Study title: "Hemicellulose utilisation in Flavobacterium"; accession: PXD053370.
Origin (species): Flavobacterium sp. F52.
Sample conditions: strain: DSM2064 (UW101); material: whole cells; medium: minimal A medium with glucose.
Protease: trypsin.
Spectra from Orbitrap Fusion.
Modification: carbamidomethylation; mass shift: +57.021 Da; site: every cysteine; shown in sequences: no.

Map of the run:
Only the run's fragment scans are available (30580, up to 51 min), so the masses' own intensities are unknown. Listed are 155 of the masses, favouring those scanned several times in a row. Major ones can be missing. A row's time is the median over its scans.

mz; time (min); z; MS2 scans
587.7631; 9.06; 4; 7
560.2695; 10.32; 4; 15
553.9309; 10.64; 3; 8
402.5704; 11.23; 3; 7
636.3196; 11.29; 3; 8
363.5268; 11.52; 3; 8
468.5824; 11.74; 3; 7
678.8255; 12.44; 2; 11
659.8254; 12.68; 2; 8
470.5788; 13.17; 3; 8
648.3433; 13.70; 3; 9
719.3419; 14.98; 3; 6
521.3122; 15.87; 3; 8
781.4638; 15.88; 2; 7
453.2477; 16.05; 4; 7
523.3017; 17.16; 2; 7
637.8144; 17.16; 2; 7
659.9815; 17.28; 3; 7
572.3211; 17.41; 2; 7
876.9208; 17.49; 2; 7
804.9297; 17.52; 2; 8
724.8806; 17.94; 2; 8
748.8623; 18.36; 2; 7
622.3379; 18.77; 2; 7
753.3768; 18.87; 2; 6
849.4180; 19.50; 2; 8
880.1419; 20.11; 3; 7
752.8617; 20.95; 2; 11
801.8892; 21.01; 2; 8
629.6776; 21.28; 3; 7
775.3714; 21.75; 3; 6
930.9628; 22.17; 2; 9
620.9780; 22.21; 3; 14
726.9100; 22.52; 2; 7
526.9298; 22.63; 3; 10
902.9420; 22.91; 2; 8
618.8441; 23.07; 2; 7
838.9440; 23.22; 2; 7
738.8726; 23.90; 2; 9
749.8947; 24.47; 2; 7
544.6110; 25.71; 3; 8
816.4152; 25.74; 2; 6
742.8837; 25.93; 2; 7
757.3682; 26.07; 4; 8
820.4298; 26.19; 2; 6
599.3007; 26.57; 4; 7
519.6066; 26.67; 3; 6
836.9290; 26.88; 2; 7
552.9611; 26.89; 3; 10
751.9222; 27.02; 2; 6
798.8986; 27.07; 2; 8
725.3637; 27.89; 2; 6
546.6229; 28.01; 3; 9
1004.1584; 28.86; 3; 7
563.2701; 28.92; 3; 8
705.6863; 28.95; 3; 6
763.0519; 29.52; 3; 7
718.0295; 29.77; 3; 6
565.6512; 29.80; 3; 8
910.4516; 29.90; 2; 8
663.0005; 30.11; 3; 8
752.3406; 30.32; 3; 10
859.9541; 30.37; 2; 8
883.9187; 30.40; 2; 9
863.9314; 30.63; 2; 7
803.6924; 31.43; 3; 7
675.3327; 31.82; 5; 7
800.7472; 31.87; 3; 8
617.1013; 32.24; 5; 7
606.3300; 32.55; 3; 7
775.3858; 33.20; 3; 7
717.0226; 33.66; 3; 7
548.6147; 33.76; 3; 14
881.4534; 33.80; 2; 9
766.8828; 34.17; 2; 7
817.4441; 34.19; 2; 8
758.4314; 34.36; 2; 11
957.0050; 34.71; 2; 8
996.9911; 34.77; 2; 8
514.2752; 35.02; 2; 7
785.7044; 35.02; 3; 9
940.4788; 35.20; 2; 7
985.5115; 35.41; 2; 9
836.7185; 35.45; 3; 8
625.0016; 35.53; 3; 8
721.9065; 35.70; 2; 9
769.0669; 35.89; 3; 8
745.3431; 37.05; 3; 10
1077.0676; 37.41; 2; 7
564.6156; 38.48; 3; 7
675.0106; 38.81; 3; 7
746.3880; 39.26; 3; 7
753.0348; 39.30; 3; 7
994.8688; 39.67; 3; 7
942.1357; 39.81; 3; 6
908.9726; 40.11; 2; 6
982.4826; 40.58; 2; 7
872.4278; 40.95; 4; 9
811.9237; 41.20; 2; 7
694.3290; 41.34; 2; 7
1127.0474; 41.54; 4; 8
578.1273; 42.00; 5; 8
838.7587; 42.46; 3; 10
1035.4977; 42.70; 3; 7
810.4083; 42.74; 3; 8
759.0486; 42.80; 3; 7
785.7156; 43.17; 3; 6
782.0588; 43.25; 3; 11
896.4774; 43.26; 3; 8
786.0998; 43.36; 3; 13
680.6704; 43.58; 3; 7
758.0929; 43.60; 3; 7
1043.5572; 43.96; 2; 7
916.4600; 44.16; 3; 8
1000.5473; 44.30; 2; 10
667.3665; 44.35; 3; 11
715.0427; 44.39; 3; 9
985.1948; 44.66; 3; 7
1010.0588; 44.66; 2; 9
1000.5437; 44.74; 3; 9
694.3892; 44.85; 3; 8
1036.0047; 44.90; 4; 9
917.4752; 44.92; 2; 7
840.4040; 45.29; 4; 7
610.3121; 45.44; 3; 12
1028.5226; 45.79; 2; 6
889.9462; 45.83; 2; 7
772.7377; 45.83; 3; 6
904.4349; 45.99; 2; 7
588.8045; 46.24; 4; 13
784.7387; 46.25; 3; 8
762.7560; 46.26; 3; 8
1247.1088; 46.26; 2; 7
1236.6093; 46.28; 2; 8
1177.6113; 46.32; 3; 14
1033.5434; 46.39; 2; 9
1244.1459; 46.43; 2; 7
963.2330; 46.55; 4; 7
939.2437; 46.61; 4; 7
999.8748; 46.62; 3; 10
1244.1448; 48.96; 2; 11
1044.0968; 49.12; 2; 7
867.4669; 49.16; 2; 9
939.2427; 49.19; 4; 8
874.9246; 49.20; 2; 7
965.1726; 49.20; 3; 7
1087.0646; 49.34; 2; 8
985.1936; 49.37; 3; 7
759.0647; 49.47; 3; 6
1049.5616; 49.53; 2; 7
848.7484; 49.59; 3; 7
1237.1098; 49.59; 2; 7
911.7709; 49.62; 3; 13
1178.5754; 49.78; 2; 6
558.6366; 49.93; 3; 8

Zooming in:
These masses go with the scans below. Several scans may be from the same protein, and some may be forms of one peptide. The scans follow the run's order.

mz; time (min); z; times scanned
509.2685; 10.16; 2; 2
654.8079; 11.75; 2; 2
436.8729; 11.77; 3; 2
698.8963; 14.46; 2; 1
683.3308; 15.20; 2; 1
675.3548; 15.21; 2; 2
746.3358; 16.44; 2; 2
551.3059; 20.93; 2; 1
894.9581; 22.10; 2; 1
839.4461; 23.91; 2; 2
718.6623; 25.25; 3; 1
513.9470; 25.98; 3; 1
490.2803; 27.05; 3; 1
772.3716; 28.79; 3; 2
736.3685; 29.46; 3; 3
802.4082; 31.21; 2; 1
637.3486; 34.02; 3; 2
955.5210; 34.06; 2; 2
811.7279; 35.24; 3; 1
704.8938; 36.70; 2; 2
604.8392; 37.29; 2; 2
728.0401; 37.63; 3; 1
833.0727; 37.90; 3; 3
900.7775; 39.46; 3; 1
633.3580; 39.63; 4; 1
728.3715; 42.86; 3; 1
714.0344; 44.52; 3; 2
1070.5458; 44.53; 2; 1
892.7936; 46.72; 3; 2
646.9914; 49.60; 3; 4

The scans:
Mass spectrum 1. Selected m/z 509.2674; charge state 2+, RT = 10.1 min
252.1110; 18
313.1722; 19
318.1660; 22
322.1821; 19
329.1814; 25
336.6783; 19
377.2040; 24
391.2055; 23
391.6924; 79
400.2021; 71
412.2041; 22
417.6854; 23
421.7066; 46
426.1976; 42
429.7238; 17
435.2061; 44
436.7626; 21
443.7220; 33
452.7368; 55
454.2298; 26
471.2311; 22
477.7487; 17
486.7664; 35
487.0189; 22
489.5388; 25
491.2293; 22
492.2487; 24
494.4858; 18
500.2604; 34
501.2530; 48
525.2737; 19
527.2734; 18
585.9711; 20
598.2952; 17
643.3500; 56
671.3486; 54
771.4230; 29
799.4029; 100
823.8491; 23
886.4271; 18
Candidate sequences: {"KRQEEQSI": 0.90}
Protein: Serine hydroxymethyltransferase (BB050_02815, A0A1G5HN20, Flavobacterium anhuiense)
Peak labels: 329.1814 = y3-H2O, 391.2055 = b6-H2O++, 391.6924 = b6-NH3++, 400.2021 = b6++, 435.2061 = b7-NH3++, 443.7220 = b7++, 500.2604 = p-H2O++, 525.2737 = b4-NH3, 643.3500 = a5, 671.3486 = b5, 799.4029 = b6, 886.4271 = b7

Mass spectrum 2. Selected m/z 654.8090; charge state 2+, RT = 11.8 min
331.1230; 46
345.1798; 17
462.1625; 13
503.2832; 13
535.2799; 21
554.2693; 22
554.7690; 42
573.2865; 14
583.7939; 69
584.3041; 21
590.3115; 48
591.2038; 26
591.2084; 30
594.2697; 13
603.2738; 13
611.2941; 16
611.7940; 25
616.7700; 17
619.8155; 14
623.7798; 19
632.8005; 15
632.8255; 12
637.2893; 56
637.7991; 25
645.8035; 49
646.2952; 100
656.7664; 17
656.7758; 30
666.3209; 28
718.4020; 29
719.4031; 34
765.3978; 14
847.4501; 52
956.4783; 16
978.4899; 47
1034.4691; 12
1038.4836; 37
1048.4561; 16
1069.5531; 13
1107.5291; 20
Candidate sequences: {"SNEMEKSELNK": 0.99}
Peak labels: 331.1230 = b3, 462.1625 = b4, 503.2832 = y4, 554.2693 = y9++, 573.2865 = y5-NH3, 590.3115 = y5, 591.2084 = b5, 611.2941 = y10++, 645.8035 = p-H2O++, 646.2952 = p-NH3++, 718.4020 = y6, 847.4501 = y7, 978.4899 = y8, 1048.4561 = b9, 1107.5291 = y9

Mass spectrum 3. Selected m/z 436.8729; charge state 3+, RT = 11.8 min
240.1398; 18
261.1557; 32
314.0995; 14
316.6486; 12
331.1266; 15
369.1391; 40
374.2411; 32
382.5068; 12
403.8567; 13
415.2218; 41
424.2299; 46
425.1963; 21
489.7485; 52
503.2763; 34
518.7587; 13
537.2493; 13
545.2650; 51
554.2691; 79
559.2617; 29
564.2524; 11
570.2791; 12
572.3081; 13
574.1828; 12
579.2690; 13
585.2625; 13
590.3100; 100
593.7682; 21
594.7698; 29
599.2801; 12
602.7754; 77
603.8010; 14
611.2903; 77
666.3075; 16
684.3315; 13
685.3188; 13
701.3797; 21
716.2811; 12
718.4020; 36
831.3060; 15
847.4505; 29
The same neutral mass as scan 2, in a different charge state and at about the same time. The peaks in common include that scan's b3, y4, y5, y6, y7, y9++ and y10++.
Candidate sequences: {"SNEMEKSELNK": 0.99}
Peak labels: 261.1557 = y2, 314.0995 = b3-NH3, 331.1266 = b3, 374.2411 = y3, 415.2218 = y7-H2O++, 424.2299 = y7++, 489.7485 = y8++, 503.2763 = y4, 545.2650 = y9-H2O++, 554.2691 = y9++, 572.3081 = y5-H2O, 574.1828 = b5-NH3, 590.3100 = y5, 602.7754 = y10-NH3++, 611.2903 = y10++, 701.3797 = y6-NH3, 718.4020 = y6, 847.4505 = y7

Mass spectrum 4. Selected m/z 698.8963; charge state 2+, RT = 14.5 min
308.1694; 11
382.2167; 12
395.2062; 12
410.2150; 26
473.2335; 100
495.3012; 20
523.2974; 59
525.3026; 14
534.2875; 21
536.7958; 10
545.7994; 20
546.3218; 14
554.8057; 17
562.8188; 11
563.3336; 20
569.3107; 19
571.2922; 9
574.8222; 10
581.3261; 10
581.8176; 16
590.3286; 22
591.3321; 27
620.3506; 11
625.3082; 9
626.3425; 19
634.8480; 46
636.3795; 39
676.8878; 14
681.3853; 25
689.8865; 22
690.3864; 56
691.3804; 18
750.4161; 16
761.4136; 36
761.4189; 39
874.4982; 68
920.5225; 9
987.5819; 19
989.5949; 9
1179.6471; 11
Candidate sequences: {"KSGHIINIGSTAAK": 0.99}
Peak labels: 308.1694 = int(GHI), 382.2167 = a4, 410.2150 = b4, 495.3012 = a5, 523.2974 = b5, 534.2875 = y6, 545.7994 = b11-H2O++, 554.8057 = b11++, 562.8188 = y11++, 581.3261 = b12-H2O++, 581.8176 = b12-NH3++, 590.3286 = b12++, 591.3321 = y12++, 626.3425 = y13-NH3++, 634.8480 = y13++, 636.3795 = b6, 689.8865 = p-H2O++, 690.3864 = p-NH3++, 750.4161 = b7, 761.4136 = y8, 874.4982 = y9, 920.5225 = b9, 987.5819 = y10, 1179.6471 = b12

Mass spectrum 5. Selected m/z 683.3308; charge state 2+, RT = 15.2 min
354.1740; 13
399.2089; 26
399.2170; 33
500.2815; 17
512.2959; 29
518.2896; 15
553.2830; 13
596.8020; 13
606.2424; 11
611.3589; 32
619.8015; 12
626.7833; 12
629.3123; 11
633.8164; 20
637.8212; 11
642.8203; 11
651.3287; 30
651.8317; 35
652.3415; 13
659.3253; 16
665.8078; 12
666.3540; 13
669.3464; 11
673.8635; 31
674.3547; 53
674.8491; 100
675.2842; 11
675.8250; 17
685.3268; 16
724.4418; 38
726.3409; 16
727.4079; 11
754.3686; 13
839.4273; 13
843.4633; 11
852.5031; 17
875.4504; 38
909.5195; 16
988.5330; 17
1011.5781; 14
Candidate sequences: {"M[Oxidation]TEIDIEKENK": 0.90}
Protein: (P)ppGpp synthetase I SpoT/RelA (NU08_2449, A0A444VY83, Flavobacterium anhuiense)
Peak labels: 500.2815 = y4-H2O, 518.2896 = y4, 606.2424 = b5, 651.3287 = p-CH4SO++, 651.8317 = p-CH4SO++ iso1, 875.4504 = y7, 988.5330 = y8

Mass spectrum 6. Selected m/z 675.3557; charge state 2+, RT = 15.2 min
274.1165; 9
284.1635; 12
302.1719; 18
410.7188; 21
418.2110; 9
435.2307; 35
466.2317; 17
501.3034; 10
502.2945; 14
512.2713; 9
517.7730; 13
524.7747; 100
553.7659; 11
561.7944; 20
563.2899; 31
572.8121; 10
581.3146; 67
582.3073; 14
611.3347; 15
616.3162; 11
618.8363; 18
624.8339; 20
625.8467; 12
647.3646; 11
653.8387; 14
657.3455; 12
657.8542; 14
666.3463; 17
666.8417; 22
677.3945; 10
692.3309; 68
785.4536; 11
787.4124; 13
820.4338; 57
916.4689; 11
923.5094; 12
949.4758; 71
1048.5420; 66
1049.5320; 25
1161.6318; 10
Candidate sequences: {"TSIVEKEQYPR": 0.99}
Peak labels: 284.1635 = b3-H2O, 302.1719 = b3, 410.7188 = y6++, 418.2110 = y3-NH3, 435.2307 = y3, 466.2317 = y7-H2O++, 512.2713 = b5-H2O, 524.7747 = y8++, 563.2899 = y4, 572.8121 = y9-NH3++, 581.3146 = y9++, 616.3162 = y10-NH3++, 624.8339 = y10++, 666.3463 = p-H2O++, 666.8417 = p-NH3++, 692.3309 = y5, 787.4124 = b7, 820.4338 = y6, 949.4758 = y7, 1048.5420 = y8, 1161.6318 = y9

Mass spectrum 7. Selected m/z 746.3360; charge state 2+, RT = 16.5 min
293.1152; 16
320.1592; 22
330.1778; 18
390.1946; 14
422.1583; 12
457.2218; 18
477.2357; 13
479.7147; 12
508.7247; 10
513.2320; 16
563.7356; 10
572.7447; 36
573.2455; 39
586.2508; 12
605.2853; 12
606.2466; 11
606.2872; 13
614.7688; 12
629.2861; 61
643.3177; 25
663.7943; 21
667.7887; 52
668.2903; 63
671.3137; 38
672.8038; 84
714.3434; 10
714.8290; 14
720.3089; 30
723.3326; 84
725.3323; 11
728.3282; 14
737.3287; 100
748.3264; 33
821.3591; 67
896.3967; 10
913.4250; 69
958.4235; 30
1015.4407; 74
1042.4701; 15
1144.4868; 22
Candidate sequences: no peptide assigned

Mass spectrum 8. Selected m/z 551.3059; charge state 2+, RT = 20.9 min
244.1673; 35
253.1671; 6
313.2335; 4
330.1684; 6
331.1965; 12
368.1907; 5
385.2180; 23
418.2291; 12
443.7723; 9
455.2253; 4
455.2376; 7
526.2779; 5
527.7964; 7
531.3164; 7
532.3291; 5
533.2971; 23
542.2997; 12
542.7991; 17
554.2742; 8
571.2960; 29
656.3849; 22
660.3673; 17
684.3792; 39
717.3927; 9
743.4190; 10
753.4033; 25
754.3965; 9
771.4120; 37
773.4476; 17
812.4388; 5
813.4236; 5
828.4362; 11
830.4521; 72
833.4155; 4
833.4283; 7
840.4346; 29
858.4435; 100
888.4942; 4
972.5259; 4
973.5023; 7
Candidate sequences: {"LRDWISSPK": 0.99}
Protein: (P)ppGpp synthetase I SpoT/RelA (NU08_2449, A0A444VY83, Flavobacterium anhuiense)
Peak labels: 244.1673 = y2, 253.1671 = b2-NH3, 331.1965 = y3, 368.1907 = b3-NH3, 385.2180 = b3, 418.2291 = y4, 531.3164 = y5, 542.2997 = p-H2O++, 554.2742 = b4-NH3, 571.2960 = b4, 656.3849 = a5, 684.3792 = b5, 717.3927 = y6, 743.4190 = a6, 753.4033 = b6-H2O, 771.4120 = b6, 830.4521 = a7, 840.4346 = b7-H2O, 858.4435 = b7

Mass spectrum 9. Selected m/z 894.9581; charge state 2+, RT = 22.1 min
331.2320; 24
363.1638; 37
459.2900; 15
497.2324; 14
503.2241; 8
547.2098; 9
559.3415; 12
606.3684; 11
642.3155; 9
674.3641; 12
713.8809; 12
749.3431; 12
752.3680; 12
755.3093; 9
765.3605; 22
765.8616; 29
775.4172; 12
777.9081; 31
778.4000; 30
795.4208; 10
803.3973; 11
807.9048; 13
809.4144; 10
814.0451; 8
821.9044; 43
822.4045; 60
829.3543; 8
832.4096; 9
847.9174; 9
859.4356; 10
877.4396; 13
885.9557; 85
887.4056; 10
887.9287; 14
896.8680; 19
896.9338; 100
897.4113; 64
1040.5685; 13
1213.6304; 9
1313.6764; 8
Candidate sequences: {"AYQLTGDHKTDLDAIK": 0.99}
Peak labels: 331.2320 = y3, 363.1638 = b3, 559.3415 = y5, 674.3641 = y6, 713.8809 = y13++, 749.3431 = b7, 765.3605 = b14++, 765.8616 = b14++ iso1, 775.4172 = y7, 777.9081 = y14++, 821.9044 = b15++, 822.4045 = b15++ iso1, 859.4356 = y15++, 885.9557 = p-H2O++, 1040.5685 = y9, 1313.6764 = y12

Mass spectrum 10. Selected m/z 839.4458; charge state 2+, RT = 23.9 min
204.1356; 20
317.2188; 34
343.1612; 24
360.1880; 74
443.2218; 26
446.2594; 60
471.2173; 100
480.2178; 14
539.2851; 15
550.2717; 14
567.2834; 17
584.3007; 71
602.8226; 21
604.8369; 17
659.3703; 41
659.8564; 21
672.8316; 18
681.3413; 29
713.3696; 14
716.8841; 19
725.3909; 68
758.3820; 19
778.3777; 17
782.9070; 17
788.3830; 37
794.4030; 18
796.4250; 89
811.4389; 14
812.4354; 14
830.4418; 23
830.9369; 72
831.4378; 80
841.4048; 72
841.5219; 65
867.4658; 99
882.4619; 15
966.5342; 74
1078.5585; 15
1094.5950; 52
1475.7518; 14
Candidate sequences: {"LDNQIQVAHNVEIGK": 0.99}
Peak labels: 204.1356 = y2, 317.2188 = y3, 343.1612 = b3, 443.2218 = a4, 446.2594 = y4, 471.2173 = b4, 480.2178 = int(HNVE), 539.2851 = y10-NH3++, 567.2834 = b10++, 584.3007 = b5, 659.3703 = y6, 659.8564 = y12-NH3++, 672.8316 = b12-NH3++, 681.3413 = b12++, 716.8841 = y13-NH3++, 725.3909 = y13++, 782.9070 = y14++, 794.4030 = b7-NH3, 796.4250 = y7, 811.4389 = b7, 812.4354 = b7 iso1, 830.4418 = p-H2O++, 830.9369 = p-NH3++, 831.4378 = p-NH3++ iso1, 867.4658 = y8, 882.4619 = b8, 966.5342 = y9, 1094.5950 = y10

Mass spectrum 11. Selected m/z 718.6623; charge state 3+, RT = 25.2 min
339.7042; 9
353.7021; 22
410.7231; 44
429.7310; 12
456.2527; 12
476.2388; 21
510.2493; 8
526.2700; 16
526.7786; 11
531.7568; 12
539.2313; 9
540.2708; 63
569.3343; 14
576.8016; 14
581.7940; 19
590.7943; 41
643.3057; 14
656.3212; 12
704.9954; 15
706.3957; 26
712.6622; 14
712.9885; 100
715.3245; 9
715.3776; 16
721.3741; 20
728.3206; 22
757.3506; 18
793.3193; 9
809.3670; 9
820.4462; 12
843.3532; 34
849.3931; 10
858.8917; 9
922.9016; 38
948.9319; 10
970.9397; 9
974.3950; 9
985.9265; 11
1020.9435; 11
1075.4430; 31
Candidate sequences: {"LADRLHNMQTMDSMAEYK": 0.99}
Protein: (P)ppGpp synthetase I SpoT/RelA (NU08_2449, A0A444VY83, Flavobacterium anhuiense)
Peak labels: 353.7021 = b6++, 410.7231 = b7++, 456.2527 = b4, 476.2388 = b8++, 510.2493 = y4, 531.7568 = b9-NH3++, 540.2708 = b9++, 569.3343 = b5, 581.7940 = b10-H2O++, 590.7943 = b10++, 656.3212 = b11++, 706.3957 = b6, 712.6622 = p-H2O+++, 712.9885 = p-NH3+++, 728.3206 = y6, 757.3506 = b13++, 793.3193 = y13++, 820.4462 = b7, 843.3532 = y7, 849.3931 = b15-H2O++, 922.9016 = b16++, 974.3950 = y8, 1020.9435 = y17++, 1075.4430 = y9

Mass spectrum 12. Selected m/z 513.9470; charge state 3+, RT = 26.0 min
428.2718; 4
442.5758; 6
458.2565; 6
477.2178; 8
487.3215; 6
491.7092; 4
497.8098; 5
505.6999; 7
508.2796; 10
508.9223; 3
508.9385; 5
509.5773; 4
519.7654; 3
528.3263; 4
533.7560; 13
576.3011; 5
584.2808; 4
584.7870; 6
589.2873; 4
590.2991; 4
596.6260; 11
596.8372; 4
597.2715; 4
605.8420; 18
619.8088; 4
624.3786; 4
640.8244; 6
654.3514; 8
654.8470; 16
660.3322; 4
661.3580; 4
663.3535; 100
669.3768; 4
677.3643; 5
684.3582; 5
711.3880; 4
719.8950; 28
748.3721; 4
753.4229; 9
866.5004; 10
Candidate sequences: {"TLDTDKIEHNILK": 0.99}
Peak labels: 458.2565 = int(TDKI), 487.3215 = y4, 497.8098 = y8++, 584.2808 = b10++, 596.8372 = y10-H2O++, 605.8420 = y10++, 624.3786 = y5, 640.8244 = b11++, 654.3514 = y11-H2O++, 654.8470 = y11-NH3++, 663.3535 = y11++, 711.3880 = y12-NH3++, 719.8950 = y12++, 753.4229 = y6, 866.5004 = y7

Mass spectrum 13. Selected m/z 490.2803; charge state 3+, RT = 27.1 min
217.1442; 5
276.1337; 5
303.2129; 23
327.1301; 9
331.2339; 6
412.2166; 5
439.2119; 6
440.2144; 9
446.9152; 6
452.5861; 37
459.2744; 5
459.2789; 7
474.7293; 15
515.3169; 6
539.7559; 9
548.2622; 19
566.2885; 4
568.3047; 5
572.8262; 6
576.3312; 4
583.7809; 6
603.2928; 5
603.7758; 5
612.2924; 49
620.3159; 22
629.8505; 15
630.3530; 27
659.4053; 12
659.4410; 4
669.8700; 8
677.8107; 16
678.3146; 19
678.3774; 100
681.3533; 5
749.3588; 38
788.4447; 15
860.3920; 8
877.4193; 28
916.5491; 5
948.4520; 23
Candidate sequences: {"IPNDLKESIQLAK": 0.99}
Peak labels: 327.1301 = int(PND), 331.2339 = y3, 412.2166 = a4, 440.2144 = b4, 452.5861 = y12+++, 515.3169 = y9++, 568.3047 = int(PNDLK), 572.8262 = y10++, 629.8505 = y11++, 659.4053 = y6, 669.8700 = y12-NH3++, 678.3774 = y12++, 788.4447 = y7, 916.5491 = y8

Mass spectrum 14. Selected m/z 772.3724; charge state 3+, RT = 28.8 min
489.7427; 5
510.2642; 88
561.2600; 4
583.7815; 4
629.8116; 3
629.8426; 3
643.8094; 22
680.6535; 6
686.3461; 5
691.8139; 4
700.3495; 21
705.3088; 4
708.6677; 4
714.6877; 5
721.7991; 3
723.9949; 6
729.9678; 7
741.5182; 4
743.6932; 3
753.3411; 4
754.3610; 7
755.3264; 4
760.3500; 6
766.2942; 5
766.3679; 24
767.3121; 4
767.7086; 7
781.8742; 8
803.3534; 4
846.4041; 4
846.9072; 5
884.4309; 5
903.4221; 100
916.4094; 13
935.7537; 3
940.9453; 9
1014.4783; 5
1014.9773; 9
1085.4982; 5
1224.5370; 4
Candidate sequences: {"SSLFNTDRIDHLYQDPHEK": 0.90}
Peak labels: 510.2642 = y4, 583.7815 = y9++, 643.8094 = b11++, 700.3495 = b12++, 766.3679 = p-H2O+++, 781.8742 = b13++, 903.4221 = b15++, 916.4094 = y7, 940.9453 = y15++, 1014.4783 = y16++, 1014.9773 = y16++ iso1

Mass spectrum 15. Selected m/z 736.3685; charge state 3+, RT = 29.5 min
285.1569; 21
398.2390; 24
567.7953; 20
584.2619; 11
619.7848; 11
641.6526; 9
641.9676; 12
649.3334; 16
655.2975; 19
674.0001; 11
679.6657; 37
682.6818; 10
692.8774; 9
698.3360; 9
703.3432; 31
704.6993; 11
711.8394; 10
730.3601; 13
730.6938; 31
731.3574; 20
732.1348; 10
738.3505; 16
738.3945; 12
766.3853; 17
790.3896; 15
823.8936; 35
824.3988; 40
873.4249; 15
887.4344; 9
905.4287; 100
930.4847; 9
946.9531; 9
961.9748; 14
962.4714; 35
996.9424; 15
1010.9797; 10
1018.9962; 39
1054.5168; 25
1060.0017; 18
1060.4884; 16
Candidate sequences: {"VANLYDM[Oxidation]LHPNASDKFTVR": 0.90}
Protein: Alkyl hydroperoxide reductase subunit AhpC (Peroxiredoxin) (SAMN02927916_3043, A0ABY0LVU8, Flavobacterium anhuiense)
Peak labels: 285.1569 = b3, 398.2390 = b4, 567.7953 = y10++, 641.6526 = y16+++, 679.6657 = y17+++, 692.8774 = y12++, 703.3432 = y18+++, 730.3601 = p-H2O+++, 730.6938 = p-NH3+++, 766.3853 = y13++, 823.8936 = y14++, 824.3988 = y14++ iso1, 905.4287 = y15++, 961.9748 = y16++, 1018.9962 = y17++, 1054.5168 = y18++

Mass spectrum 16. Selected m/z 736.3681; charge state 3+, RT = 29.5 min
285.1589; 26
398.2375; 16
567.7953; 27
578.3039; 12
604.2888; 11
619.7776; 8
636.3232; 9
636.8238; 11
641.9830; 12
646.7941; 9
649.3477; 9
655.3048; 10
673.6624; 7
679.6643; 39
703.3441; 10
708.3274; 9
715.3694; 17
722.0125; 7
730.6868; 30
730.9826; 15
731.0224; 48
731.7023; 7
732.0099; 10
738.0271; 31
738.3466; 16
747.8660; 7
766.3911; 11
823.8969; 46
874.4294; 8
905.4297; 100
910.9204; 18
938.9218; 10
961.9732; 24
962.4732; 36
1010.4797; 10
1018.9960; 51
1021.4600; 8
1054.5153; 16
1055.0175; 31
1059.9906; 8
Same precursor as scan 15 and at about the same time. Recurring here: that scan's y13++, y14++, y15++, y16++, y17++, y17+++, y18++ and y18+++.
Candidate sequences: {"VANLYDM[Oxidation]LHPNASDKFTVR": 0.90}
Protein: Alkyl hydroperoxide reductase subunit AhpC (Peroxiredoxin) (SAMN02927916_3043, A0ABY0LVU8, Flavobacterium anhuiense)
Peak labels: 285.1589 = b3, 398.2375 = b4, 567.7953 = y10++, 636.3232 = y11++, 636.8238 = y11++ iso1, 679.6643 = y17+++, 703.3441 = y18+++, 730.6868 = p-NH3+++, 731.0224 = p-NH3+++ iso1, 766.3911 = y13++, 823.8969 = y14++, 905.4297 = y15++, 961.9732 = y16++, 962.4732 = y16++ iso1, 1010.4797 = y17-NH3++, 1018.9960 = y17++, 1054.5153 = y18++, 1055.0175 = y18++ iso1

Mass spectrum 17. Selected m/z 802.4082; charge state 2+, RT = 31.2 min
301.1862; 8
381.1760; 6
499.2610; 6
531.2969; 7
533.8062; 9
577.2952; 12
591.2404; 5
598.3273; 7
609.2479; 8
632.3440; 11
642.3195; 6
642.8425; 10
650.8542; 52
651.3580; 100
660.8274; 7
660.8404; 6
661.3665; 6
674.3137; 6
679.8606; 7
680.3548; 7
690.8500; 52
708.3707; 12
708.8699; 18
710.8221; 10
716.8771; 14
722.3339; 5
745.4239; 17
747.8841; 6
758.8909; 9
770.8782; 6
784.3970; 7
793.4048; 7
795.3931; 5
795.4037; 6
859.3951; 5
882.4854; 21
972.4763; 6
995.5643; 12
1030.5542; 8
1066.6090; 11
Candidate sequences: {"STGYEALHITVMGPK": 0.99}
Protein: (P)ppGpp synthetase I SpoT/RelA (NU08_2449, A0A444VY83, Flavobacterium anhuiense)
Peak labels: 301.1862 = y3, 531.2969 = y5, 533.8062 = y10++, 591.2404 = b6-H2O, 598.3273 = y11++, 609.2479 = b6, 632.3440 = y6, 679.8606 = y12++, 708.3707 = y13++, 708.8699 = y13++ iso1, 722.3339 = b7, 745.4239 = y7, 758.8909 = y14++, 793.4048 = p-H2O++, 859.3951 = b8, 882.4854 = y8, 972.4763 = b9, 995.5643 = y9, 1066.6090 = y10

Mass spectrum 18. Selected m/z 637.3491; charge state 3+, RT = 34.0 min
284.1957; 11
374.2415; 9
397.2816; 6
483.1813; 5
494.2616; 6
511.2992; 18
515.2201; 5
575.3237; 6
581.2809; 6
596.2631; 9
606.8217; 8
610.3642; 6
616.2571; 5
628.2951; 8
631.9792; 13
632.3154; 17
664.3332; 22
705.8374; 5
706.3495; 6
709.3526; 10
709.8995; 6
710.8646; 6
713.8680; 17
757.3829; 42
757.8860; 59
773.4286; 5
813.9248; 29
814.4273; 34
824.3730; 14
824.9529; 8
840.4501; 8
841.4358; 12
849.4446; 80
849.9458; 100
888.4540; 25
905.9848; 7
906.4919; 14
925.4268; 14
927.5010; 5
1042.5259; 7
Candidate sequences: {"VIALSVDGLDSHKEWIK": 0.99}
Protein: Alkyl hydroperoxide reductase subunit AhpC (Peroxiredoxin) (SAMN02927916_3043, A0ABY0LVU8, Flavobacterium anhuiense)
Peak labels: 284.1957 = b3, 397.2816 = b4, 581.2809 = int(HKEW), 606.8217 = y10++, 664.3332 = y11++, 713.8680 = y12++, 757.3829 = y13++, 757.8860 = y13++ iso1, 813.9248 = y14++, 814.4273 = y14++ iso1, 849.4446 = y15++, 849.9458 = y15++ iso1, 905.9848 = y16++, 906.4919 = y16++ iso1, 927.5010 = y7, 1042.5259 = y8

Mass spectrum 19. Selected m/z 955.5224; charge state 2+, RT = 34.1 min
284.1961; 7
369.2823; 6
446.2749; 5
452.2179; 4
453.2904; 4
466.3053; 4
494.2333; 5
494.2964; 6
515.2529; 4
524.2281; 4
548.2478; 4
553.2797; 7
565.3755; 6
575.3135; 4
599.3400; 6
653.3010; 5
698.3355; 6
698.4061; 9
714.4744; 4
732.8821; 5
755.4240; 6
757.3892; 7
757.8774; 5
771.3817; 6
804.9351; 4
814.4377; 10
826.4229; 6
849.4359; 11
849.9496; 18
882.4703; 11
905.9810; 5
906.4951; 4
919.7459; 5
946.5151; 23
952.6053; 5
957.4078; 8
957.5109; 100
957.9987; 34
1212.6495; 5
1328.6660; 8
Same neutral mass as scan 18, at another charge and at about the same time. The peaks in common include scan 18's b3, y13++, y15++ and y16++.
Candidate sequences: {"VIALSVDGLDSHKEWIK": 0.99}
Protein: Alkyl hydroperoxide reductase subunit AhpC (Peroxiredoxin) (SAMN02927916_3043, A0ABY0LVU8, Flavobacterium anhuiense)
Peak labels: 284.1961 = b3, 446.2749 = y3, 466.3053 = b5-H2O, 565.3755 = b6-H2O, 575.3135 = y4, 698.4061 = b7, 732.8821 = b14++, 755.4240 = b8, 757.3892 = y13++, 804.9351 = y14-H2O++, 849.4359 = y15++, 882.4703 = b16++, 905.9810 = y16++, 946.5151 = p-H2O++, 1212.6495 = y10

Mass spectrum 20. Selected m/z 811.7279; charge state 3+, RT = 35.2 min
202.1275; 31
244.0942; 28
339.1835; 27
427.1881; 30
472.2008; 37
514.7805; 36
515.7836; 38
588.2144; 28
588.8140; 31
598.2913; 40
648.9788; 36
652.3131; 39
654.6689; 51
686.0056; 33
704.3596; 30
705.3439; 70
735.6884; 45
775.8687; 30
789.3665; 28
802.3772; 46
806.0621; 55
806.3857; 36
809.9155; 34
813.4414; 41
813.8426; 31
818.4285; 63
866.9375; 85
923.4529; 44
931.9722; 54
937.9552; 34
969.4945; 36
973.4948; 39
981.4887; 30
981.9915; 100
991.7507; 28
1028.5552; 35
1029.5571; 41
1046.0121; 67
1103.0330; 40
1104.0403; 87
Candidate sequences: {"DINETQNTEVNFPIIADEDKK": 0.90}
Protein: Alkyl hydroperoxide reductase subunit AhpC (Peroxiredoxin) (SAMN02927916_3043, A0ABY0LVU8, Flavobacterium anhuiense)
Peak labels: 472.2008 = b4, 514.7805 = y9++, 705.3439 = y6, 735.6884 = y19+++, 809.9155 = y14++, 818.4285 = y7, 866.9375 = y15++, 981.4887 = y17++, 1028.5552 = y9, 1029.5571 = y9 iso1, 1046.0121 = y18++, 1103.0330 = y19++

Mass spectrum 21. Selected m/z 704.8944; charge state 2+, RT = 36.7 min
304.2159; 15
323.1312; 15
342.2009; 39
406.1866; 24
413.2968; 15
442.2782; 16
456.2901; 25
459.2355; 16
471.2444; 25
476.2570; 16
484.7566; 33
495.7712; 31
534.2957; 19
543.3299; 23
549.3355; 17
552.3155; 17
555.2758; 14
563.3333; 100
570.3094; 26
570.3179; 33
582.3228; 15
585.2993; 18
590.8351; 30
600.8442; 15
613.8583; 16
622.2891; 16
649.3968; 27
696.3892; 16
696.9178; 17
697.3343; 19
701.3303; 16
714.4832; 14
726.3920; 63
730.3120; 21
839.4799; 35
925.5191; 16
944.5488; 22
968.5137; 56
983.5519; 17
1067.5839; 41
Candidate sequences: {"LDLVELYPYKR": 0.99}
Peak labels: 342.2009 = b3, 484.7566 = y7++, 534.2957 = y8++, 563.3333 = y4, 570.3094 = b5, 582.3228 = y9-NH3++, 590.8351 = y9++, 696.3892 = p-NH3++, 726.3920 = y5, 839.4799 = y6, 968.5137 = y7, 1067.5839 = y8

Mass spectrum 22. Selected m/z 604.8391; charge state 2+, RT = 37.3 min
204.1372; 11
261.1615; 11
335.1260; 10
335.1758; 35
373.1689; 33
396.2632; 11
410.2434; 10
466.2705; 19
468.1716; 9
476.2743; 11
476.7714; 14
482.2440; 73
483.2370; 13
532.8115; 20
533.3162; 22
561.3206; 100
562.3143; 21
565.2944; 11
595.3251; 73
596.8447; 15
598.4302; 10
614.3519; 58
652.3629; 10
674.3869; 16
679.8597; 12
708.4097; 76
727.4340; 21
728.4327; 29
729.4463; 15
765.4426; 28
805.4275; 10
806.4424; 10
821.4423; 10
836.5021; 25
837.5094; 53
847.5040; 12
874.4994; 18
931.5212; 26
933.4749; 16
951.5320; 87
Candidate sequences: {"SGIDKLLFGMK": 0.99}
Protein: Uncharacterized protein (BB050_00291, A0AAC9CZ73, Flavobacterium anhuiense)
Peak labels: 261.1615 = int(LF), 335.1758 = y3, 373.1689 = b4, 410.2434 = y7-NH3++, 466.2705 = b9++, 476.2743 = y8++, 482.2440 = y4, 532.8115 = y9++, 533.3162 = y9++ iso1, 561.3206 = y10++, 595.3251 = y5, 614.3519 = b6, 708.4097 = y6, 727.4340 = b7, 836.5021 = y7, 874.4994 = b8, 931.5212 = b9, 951.5320 = y8

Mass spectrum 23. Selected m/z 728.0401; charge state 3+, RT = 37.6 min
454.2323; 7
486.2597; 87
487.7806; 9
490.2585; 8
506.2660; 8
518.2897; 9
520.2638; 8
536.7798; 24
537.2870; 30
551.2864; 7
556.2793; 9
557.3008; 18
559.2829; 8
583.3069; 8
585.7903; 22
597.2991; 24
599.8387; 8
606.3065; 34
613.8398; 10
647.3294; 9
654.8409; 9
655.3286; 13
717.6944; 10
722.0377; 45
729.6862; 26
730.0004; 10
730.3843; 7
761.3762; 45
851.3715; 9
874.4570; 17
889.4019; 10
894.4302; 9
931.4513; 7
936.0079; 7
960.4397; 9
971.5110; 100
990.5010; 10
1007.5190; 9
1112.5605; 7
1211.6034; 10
Candidate sequences: {"MGVVLSHDSLATPINEITER": 0.90}
Peak labels: 486.2597 = y8++, 518.2897 = y4, 520.2638 = b10++, 536.7798 = y9++, 597.2991 = b12-H2O++, 606.3065 = b12++, 647.3294 = y5, 722.0377 = p-H2O+++, 761.3762 = y6, 874.4570 = y7, 971.5110 = y8, 1211.6034 = b12

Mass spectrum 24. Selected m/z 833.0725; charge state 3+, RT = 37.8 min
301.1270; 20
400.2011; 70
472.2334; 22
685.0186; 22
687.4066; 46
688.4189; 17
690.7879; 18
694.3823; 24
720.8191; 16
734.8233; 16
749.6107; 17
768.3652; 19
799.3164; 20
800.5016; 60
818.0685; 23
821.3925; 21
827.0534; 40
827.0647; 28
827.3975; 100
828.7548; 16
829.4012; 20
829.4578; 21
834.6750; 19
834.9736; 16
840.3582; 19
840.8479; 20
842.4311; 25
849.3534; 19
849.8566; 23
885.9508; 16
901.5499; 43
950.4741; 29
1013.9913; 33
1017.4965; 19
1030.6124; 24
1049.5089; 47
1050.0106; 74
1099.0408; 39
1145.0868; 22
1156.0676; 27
Candidate sequences: {"WNVAEESFM[Oxidation]KNNETINTLALR selected as M+1": 0.75, "other": 0.25}
Peak labels: 301.1270 = b2, 400.2011 = b3, 687.4066 = y6, 799.3164 = b7-NH3, 800.5016 = y7, 827.0647 = p-NH3+++, 827.3975 = p-NH3+++ iso1, 840.3582 = b14-NH3++, 901.5499 = y8

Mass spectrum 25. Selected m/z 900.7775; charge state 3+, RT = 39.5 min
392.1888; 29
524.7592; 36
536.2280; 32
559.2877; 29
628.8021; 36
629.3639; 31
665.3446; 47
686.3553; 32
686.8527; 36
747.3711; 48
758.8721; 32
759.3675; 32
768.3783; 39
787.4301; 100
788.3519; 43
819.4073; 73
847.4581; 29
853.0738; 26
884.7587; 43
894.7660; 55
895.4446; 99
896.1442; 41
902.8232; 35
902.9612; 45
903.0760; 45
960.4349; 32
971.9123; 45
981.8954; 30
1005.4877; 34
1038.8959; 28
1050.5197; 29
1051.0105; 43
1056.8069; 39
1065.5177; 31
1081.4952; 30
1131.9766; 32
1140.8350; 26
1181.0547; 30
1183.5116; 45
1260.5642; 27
Candidate sequences: {"DKVGSDWKEVINYTYDADNNIIK": 0.60, "other": 0.40}
Peak labels: 524.7592 = y9-NH3++, 686.3553 = b12++, 686.8527 = b12++ iso1, 758.8721 = b13-H2O++, 759.3675 = b13-NH3++, 787.4301 = y7, 788.3519 = b7, 819.4073 = y14-H2O++, 894.7660 = p-H2O+++, 1065.5177 = y9

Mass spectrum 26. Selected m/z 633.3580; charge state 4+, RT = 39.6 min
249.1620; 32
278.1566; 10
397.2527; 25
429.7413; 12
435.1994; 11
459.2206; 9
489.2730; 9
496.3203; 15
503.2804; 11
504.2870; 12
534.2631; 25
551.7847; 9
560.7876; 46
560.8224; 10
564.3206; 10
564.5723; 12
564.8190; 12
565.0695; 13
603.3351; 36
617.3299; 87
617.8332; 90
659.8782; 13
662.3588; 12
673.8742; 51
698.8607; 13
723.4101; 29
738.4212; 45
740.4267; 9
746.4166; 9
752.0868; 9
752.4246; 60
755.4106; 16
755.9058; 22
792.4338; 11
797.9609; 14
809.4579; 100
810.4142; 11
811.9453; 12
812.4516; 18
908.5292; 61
Candidate sequences: {"YIPEHAVKPVFDLIVANQVHLK": 0.90}
Protein: SprT-like family protein (SAMN02927916_3527, A0ABY0LZX6, Flavobacterium anhuiense)
Peak labels: 249.1620 = a2, 397.2527 = y3, 435.1994 = int(PEHA), 459.2206 = int(PVFD), 496.3203 = y4, 534.2631 = int(PEHAV), 564.3206 = y20++++, 564.5723 = y20++++ iso1, 564.8190 = y20++++ iso2, 565.0695 = y20++++ iso3, 662.3588 = int(PEHAVK), 698.8607 = b12++, 738.4212 = y6, 752.0868 = y20+++, 755.4106 = b13++, 755.9058 = b13++ iso1, 792.4338 = y7-NH3, 809.4579 = y7, 810.4142 = b7, 811.9453 = b14++, 812.4516 = b14++ iso1, 908.5292 = y8

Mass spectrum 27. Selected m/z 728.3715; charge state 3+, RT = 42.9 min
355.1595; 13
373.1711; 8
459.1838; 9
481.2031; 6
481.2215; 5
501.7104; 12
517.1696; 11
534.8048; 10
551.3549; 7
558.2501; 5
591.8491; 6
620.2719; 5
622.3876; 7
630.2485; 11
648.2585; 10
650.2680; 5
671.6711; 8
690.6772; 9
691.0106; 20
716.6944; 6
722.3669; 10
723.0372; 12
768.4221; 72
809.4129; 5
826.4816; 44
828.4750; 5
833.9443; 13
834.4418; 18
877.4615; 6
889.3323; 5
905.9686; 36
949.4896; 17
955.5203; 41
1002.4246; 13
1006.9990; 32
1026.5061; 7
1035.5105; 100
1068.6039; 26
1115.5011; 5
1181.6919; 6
Candidate sequences: no peptide assigned

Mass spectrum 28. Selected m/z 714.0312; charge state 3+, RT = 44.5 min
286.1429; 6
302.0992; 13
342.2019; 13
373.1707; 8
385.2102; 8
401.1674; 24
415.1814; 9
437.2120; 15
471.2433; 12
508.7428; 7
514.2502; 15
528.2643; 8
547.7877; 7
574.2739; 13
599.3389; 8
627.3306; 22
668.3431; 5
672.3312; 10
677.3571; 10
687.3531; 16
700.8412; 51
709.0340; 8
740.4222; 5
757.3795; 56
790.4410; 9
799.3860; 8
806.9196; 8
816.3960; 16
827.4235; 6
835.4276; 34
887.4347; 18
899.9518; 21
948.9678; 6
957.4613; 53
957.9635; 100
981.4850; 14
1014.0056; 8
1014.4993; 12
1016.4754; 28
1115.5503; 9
Candidate sequences: {"IIDEGVLGDLVEAEIHFDR": 0.99}
Peak labels: 302.0992 = int(DEG), 342.2019 = b3, 401.1674 = int(DEGV), 415.1814 = int(IDEG), 437.2120 = y3, 471.2433 = b4, 508.7428 = y8++, 528.2643 = b5, 574.2739 = y4, 599.3389 = a6, 627.3306 = b6, 672.3312 = y11++, 687.3531 = y5, 700.8412 = y12++, 740.4222 = b7, 757.3795 = y13++, 806.9196 = y14++, 816.3960 = y6, 835.4276 = y15++, 887.4347 = y7, 899.9518 = y16++, 957.4613 = y17++, 957.9635 = y17++ iso1, 1014.0056 = y18++, 1014.4993 = y18++ iso1, 1016.4754 = y8, 1115.5503 = y9

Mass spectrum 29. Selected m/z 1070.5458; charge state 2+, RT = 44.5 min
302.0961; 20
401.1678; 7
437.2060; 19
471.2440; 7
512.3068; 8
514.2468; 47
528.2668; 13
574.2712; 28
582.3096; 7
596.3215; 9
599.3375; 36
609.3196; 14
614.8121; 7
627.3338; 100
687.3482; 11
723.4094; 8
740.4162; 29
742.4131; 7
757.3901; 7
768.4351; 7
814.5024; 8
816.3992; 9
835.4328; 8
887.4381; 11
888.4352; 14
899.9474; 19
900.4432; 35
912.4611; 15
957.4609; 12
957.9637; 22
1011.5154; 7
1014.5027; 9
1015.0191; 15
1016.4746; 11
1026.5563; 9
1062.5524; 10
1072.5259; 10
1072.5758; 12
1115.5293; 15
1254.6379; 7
The same neutral mass as scan 28, at another charge and at about the same time. The peaks in common include that scan's y6, y7, y8, y9, y13++, y15++, y16++ and y17++.
Candidate sequences: {"IIDEGVLGDLVEAEIHFDR": 0.99}
Peak labels: 302.0961 = int(DEG), 401.1678 = int(DEGV), 437.2060 = y3, 471.2440 = b4, 528.2668 = b5, 574.2712 = y4, 599.3375 = a6, 609.3196 = b6-H2O, 614.8121 = y10++, 627.3338 = b6, 687.3482 = y5, 740.4162 = b7, 757.3901 = y13++, 816.3992 = y6, 835.4328 = y15++, 887.4381 = y7, 899.9474 = y16++, 900.4432 = y16++ iso1, 912.4611 = b9, 957.4609 = y17++, 957.9637 = y17++ iso1, 1016.4746 = y8, 1115.5293 = y9

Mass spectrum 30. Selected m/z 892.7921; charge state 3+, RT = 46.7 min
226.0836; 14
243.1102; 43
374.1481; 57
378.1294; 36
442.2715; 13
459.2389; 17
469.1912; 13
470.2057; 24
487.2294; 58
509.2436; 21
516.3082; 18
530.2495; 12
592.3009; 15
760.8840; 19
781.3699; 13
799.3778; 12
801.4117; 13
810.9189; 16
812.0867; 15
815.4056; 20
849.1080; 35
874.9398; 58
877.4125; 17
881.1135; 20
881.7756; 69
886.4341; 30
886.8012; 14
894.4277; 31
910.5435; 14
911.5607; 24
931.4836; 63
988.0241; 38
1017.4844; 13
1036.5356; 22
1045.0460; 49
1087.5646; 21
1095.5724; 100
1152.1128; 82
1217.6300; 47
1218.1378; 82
Candidate sequences: {"NQMLTNLLEVMSSELTNNKDLIR": 0.90}
Peak labels: 226.0836 = b2-NH3, 243.1102 = b2, 374.1481 = b3, 459.2389 = a4, 470.2057 = b4-NH3, 487.2294 = b4, 516.3082 = y4, 760.8840 = y13++, 801.4117 = y14-H2O++, 812.0867 = y21+++, 815.4056 = b7, 874.9398 = y15++, 931.4836 = y16++, 988.0241 = y17++, 1036.5356 = y18-NH3++, 1045.0460 = y18++, 1095.5724 = y19++, 1152.1128 = y20++, 1217.6300 = y21++, 1218.1378 = y21++ iso1

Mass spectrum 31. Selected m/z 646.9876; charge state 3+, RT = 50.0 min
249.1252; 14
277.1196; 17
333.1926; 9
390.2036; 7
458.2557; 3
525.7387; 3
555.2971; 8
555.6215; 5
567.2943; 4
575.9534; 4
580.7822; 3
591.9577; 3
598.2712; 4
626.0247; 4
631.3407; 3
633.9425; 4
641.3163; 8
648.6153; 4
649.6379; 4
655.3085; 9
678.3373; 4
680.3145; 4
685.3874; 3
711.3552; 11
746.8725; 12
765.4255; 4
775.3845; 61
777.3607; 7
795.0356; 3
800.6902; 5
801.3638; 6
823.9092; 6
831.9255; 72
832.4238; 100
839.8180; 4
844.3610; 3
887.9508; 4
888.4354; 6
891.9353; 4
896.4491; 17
Candidate sequences: {"FEIGAIINNKDEFDWK": 0.99}
Protein: Uncharacterized protein (BB050_00291, A0AAC9CZ73, Flavobacterium anhuiense)
Peak labels: 249.1252 = a2, 277.1196 = b2, 333.1926 = y2, 390.2036 = b3, 598.2712 = y9++, 631.3407 = b6, 641.3163 = p-NH3+++, 711.3552 = y11++, 746.8725 = y12++, 775.3845 = y13++, 831.9255 = y14++, 832.4238 = y14++ iso1, 896.4491 = y15++

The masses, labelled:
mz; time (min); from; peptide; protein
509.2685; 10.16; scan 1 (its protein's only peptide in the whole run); KRQEEQSI; Serine hydroxymethyltransferase (A0A1G5HN20) (rests on one peptide)
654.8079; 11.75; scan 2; SNEMEKSELNK; -
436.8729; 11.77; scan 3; SNEMEKSELNK; -
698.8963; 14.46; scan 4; KSGHIINIGSTAAK; -
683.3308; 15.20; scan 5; M[Oxidation]TEIDIEKENK; (P)ppGpp synthetase I SpoT/RelA (A0A444VY83)
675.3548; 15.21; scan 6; TSIVEKEQYPR; -
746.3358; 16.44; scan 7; not assigned; -
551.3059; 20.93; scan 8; LRDWISSPK; (P)ppGpp synthetase I SpoT/RelA (A0A444VY83)
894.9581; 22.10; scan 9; AYQLTGDHKTDLDAIK; -
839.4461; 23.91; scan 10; LDNQIQVAHNVEIGK; -
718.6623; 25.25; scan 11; LADRLHNMQTMDSMAEYK; (P)ppGpp synthetase I SpoT/RelA (A0A444VY83)
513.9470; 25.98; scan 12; TLDTDKIEHNILK; -
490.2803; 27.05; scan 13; IPNDLKESIQLAK; -
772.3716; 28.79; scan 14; SSLFNTDRIDHLYQDPHEK; -
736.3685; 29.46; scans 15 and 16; VANLYDM[Oxidation]LHPNASDKFTVR; Alkyl hydroperoxide reductase subunit AhpC (Peroxiredoxin) (A0ABY0LVU8)
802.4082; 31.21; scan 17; STGYEALHITVMGPK; (P)ppGpp synthetase I SpoT/RelA (A0A444VY83)
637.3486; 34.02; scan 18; VIALSVDGLDSHKEWIK; Alkyl hydroperoxide reductase subunit AhpC (Peroxiredoxin) (A0ABY0LVU8)
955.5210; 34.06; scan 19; VIALSVDGLDSHKEWIK; Alkyl hydroperoxide reductase subunit AhpC (Peroxiredoxin) (A0ABY0LVU8)
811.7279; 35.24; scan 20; DINETQNTEVNFPIIADEDKK; Alkyl hydroperoxide reductase subunit AhpC (Peroxiredoxin) (A0ABY0LVU8)
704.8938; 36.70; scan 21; LDLVELYPYKR; -
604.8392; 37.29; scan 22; SGIDKLLFGMK; Uncharacterized protein (A0AAC9CZ73)
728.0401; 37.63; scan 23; MGVVLSHDSLATPINEITER; -
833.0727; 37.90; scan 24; WNVAEESFM[Oxidation]KNNETINTLALR selected as M+1 (uncertain); -
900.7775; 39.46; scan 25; DKVGSDWKEVINYTYDADNNIIK (uncertain); -
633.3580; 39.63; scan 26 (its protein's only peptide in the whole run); YIPEHAVKPVFDLIVANQVHLK; SprT-like family protein (A0ABY0LZX6) (rests on one peptide)
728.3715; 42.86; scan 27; not assigned; -
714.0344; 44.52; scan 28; IIDEGVLGDLVEAEIHFDR; -
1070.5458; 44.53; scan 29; IIDEGVLGDLVEAEIHFDR; -
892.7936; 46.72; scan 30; NQMLTNLLEVMSSELTNNKDLIR; -
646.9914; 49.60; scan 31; FEIGAIINNKDEFDWK; Uncharacterized protein (A0AAC9CZ73)

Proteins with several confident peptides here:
- Scans 5, 8, 11 and 17: 4 peptides of (P)ppGpp synthetase I SpoT/RelA (NU08_2449, A0A444VY83, Flavobacterium anhuiense). These scans cover residues 1-11, 151-168 and 310-333 of its 739 residues.
- Scans 15, 16, 18, 19 and 20: 3 peptides of Alkyl hydroperoxide reductase subunit AhpC (Peroxiredoxin) (SAMN02927916_3043, A0ABY0LVU8, Flavobacterium anhuiense). These scans cover residues 67-123 of its 212 residues.
- Scans 22 and 31: 2 peptides of Uncharacterized protein (BB050_00291, A0AAC9CZ73, Flavobacterium anhuiense). These scans cover residues 7-17 and 127-142 of its 147 residues.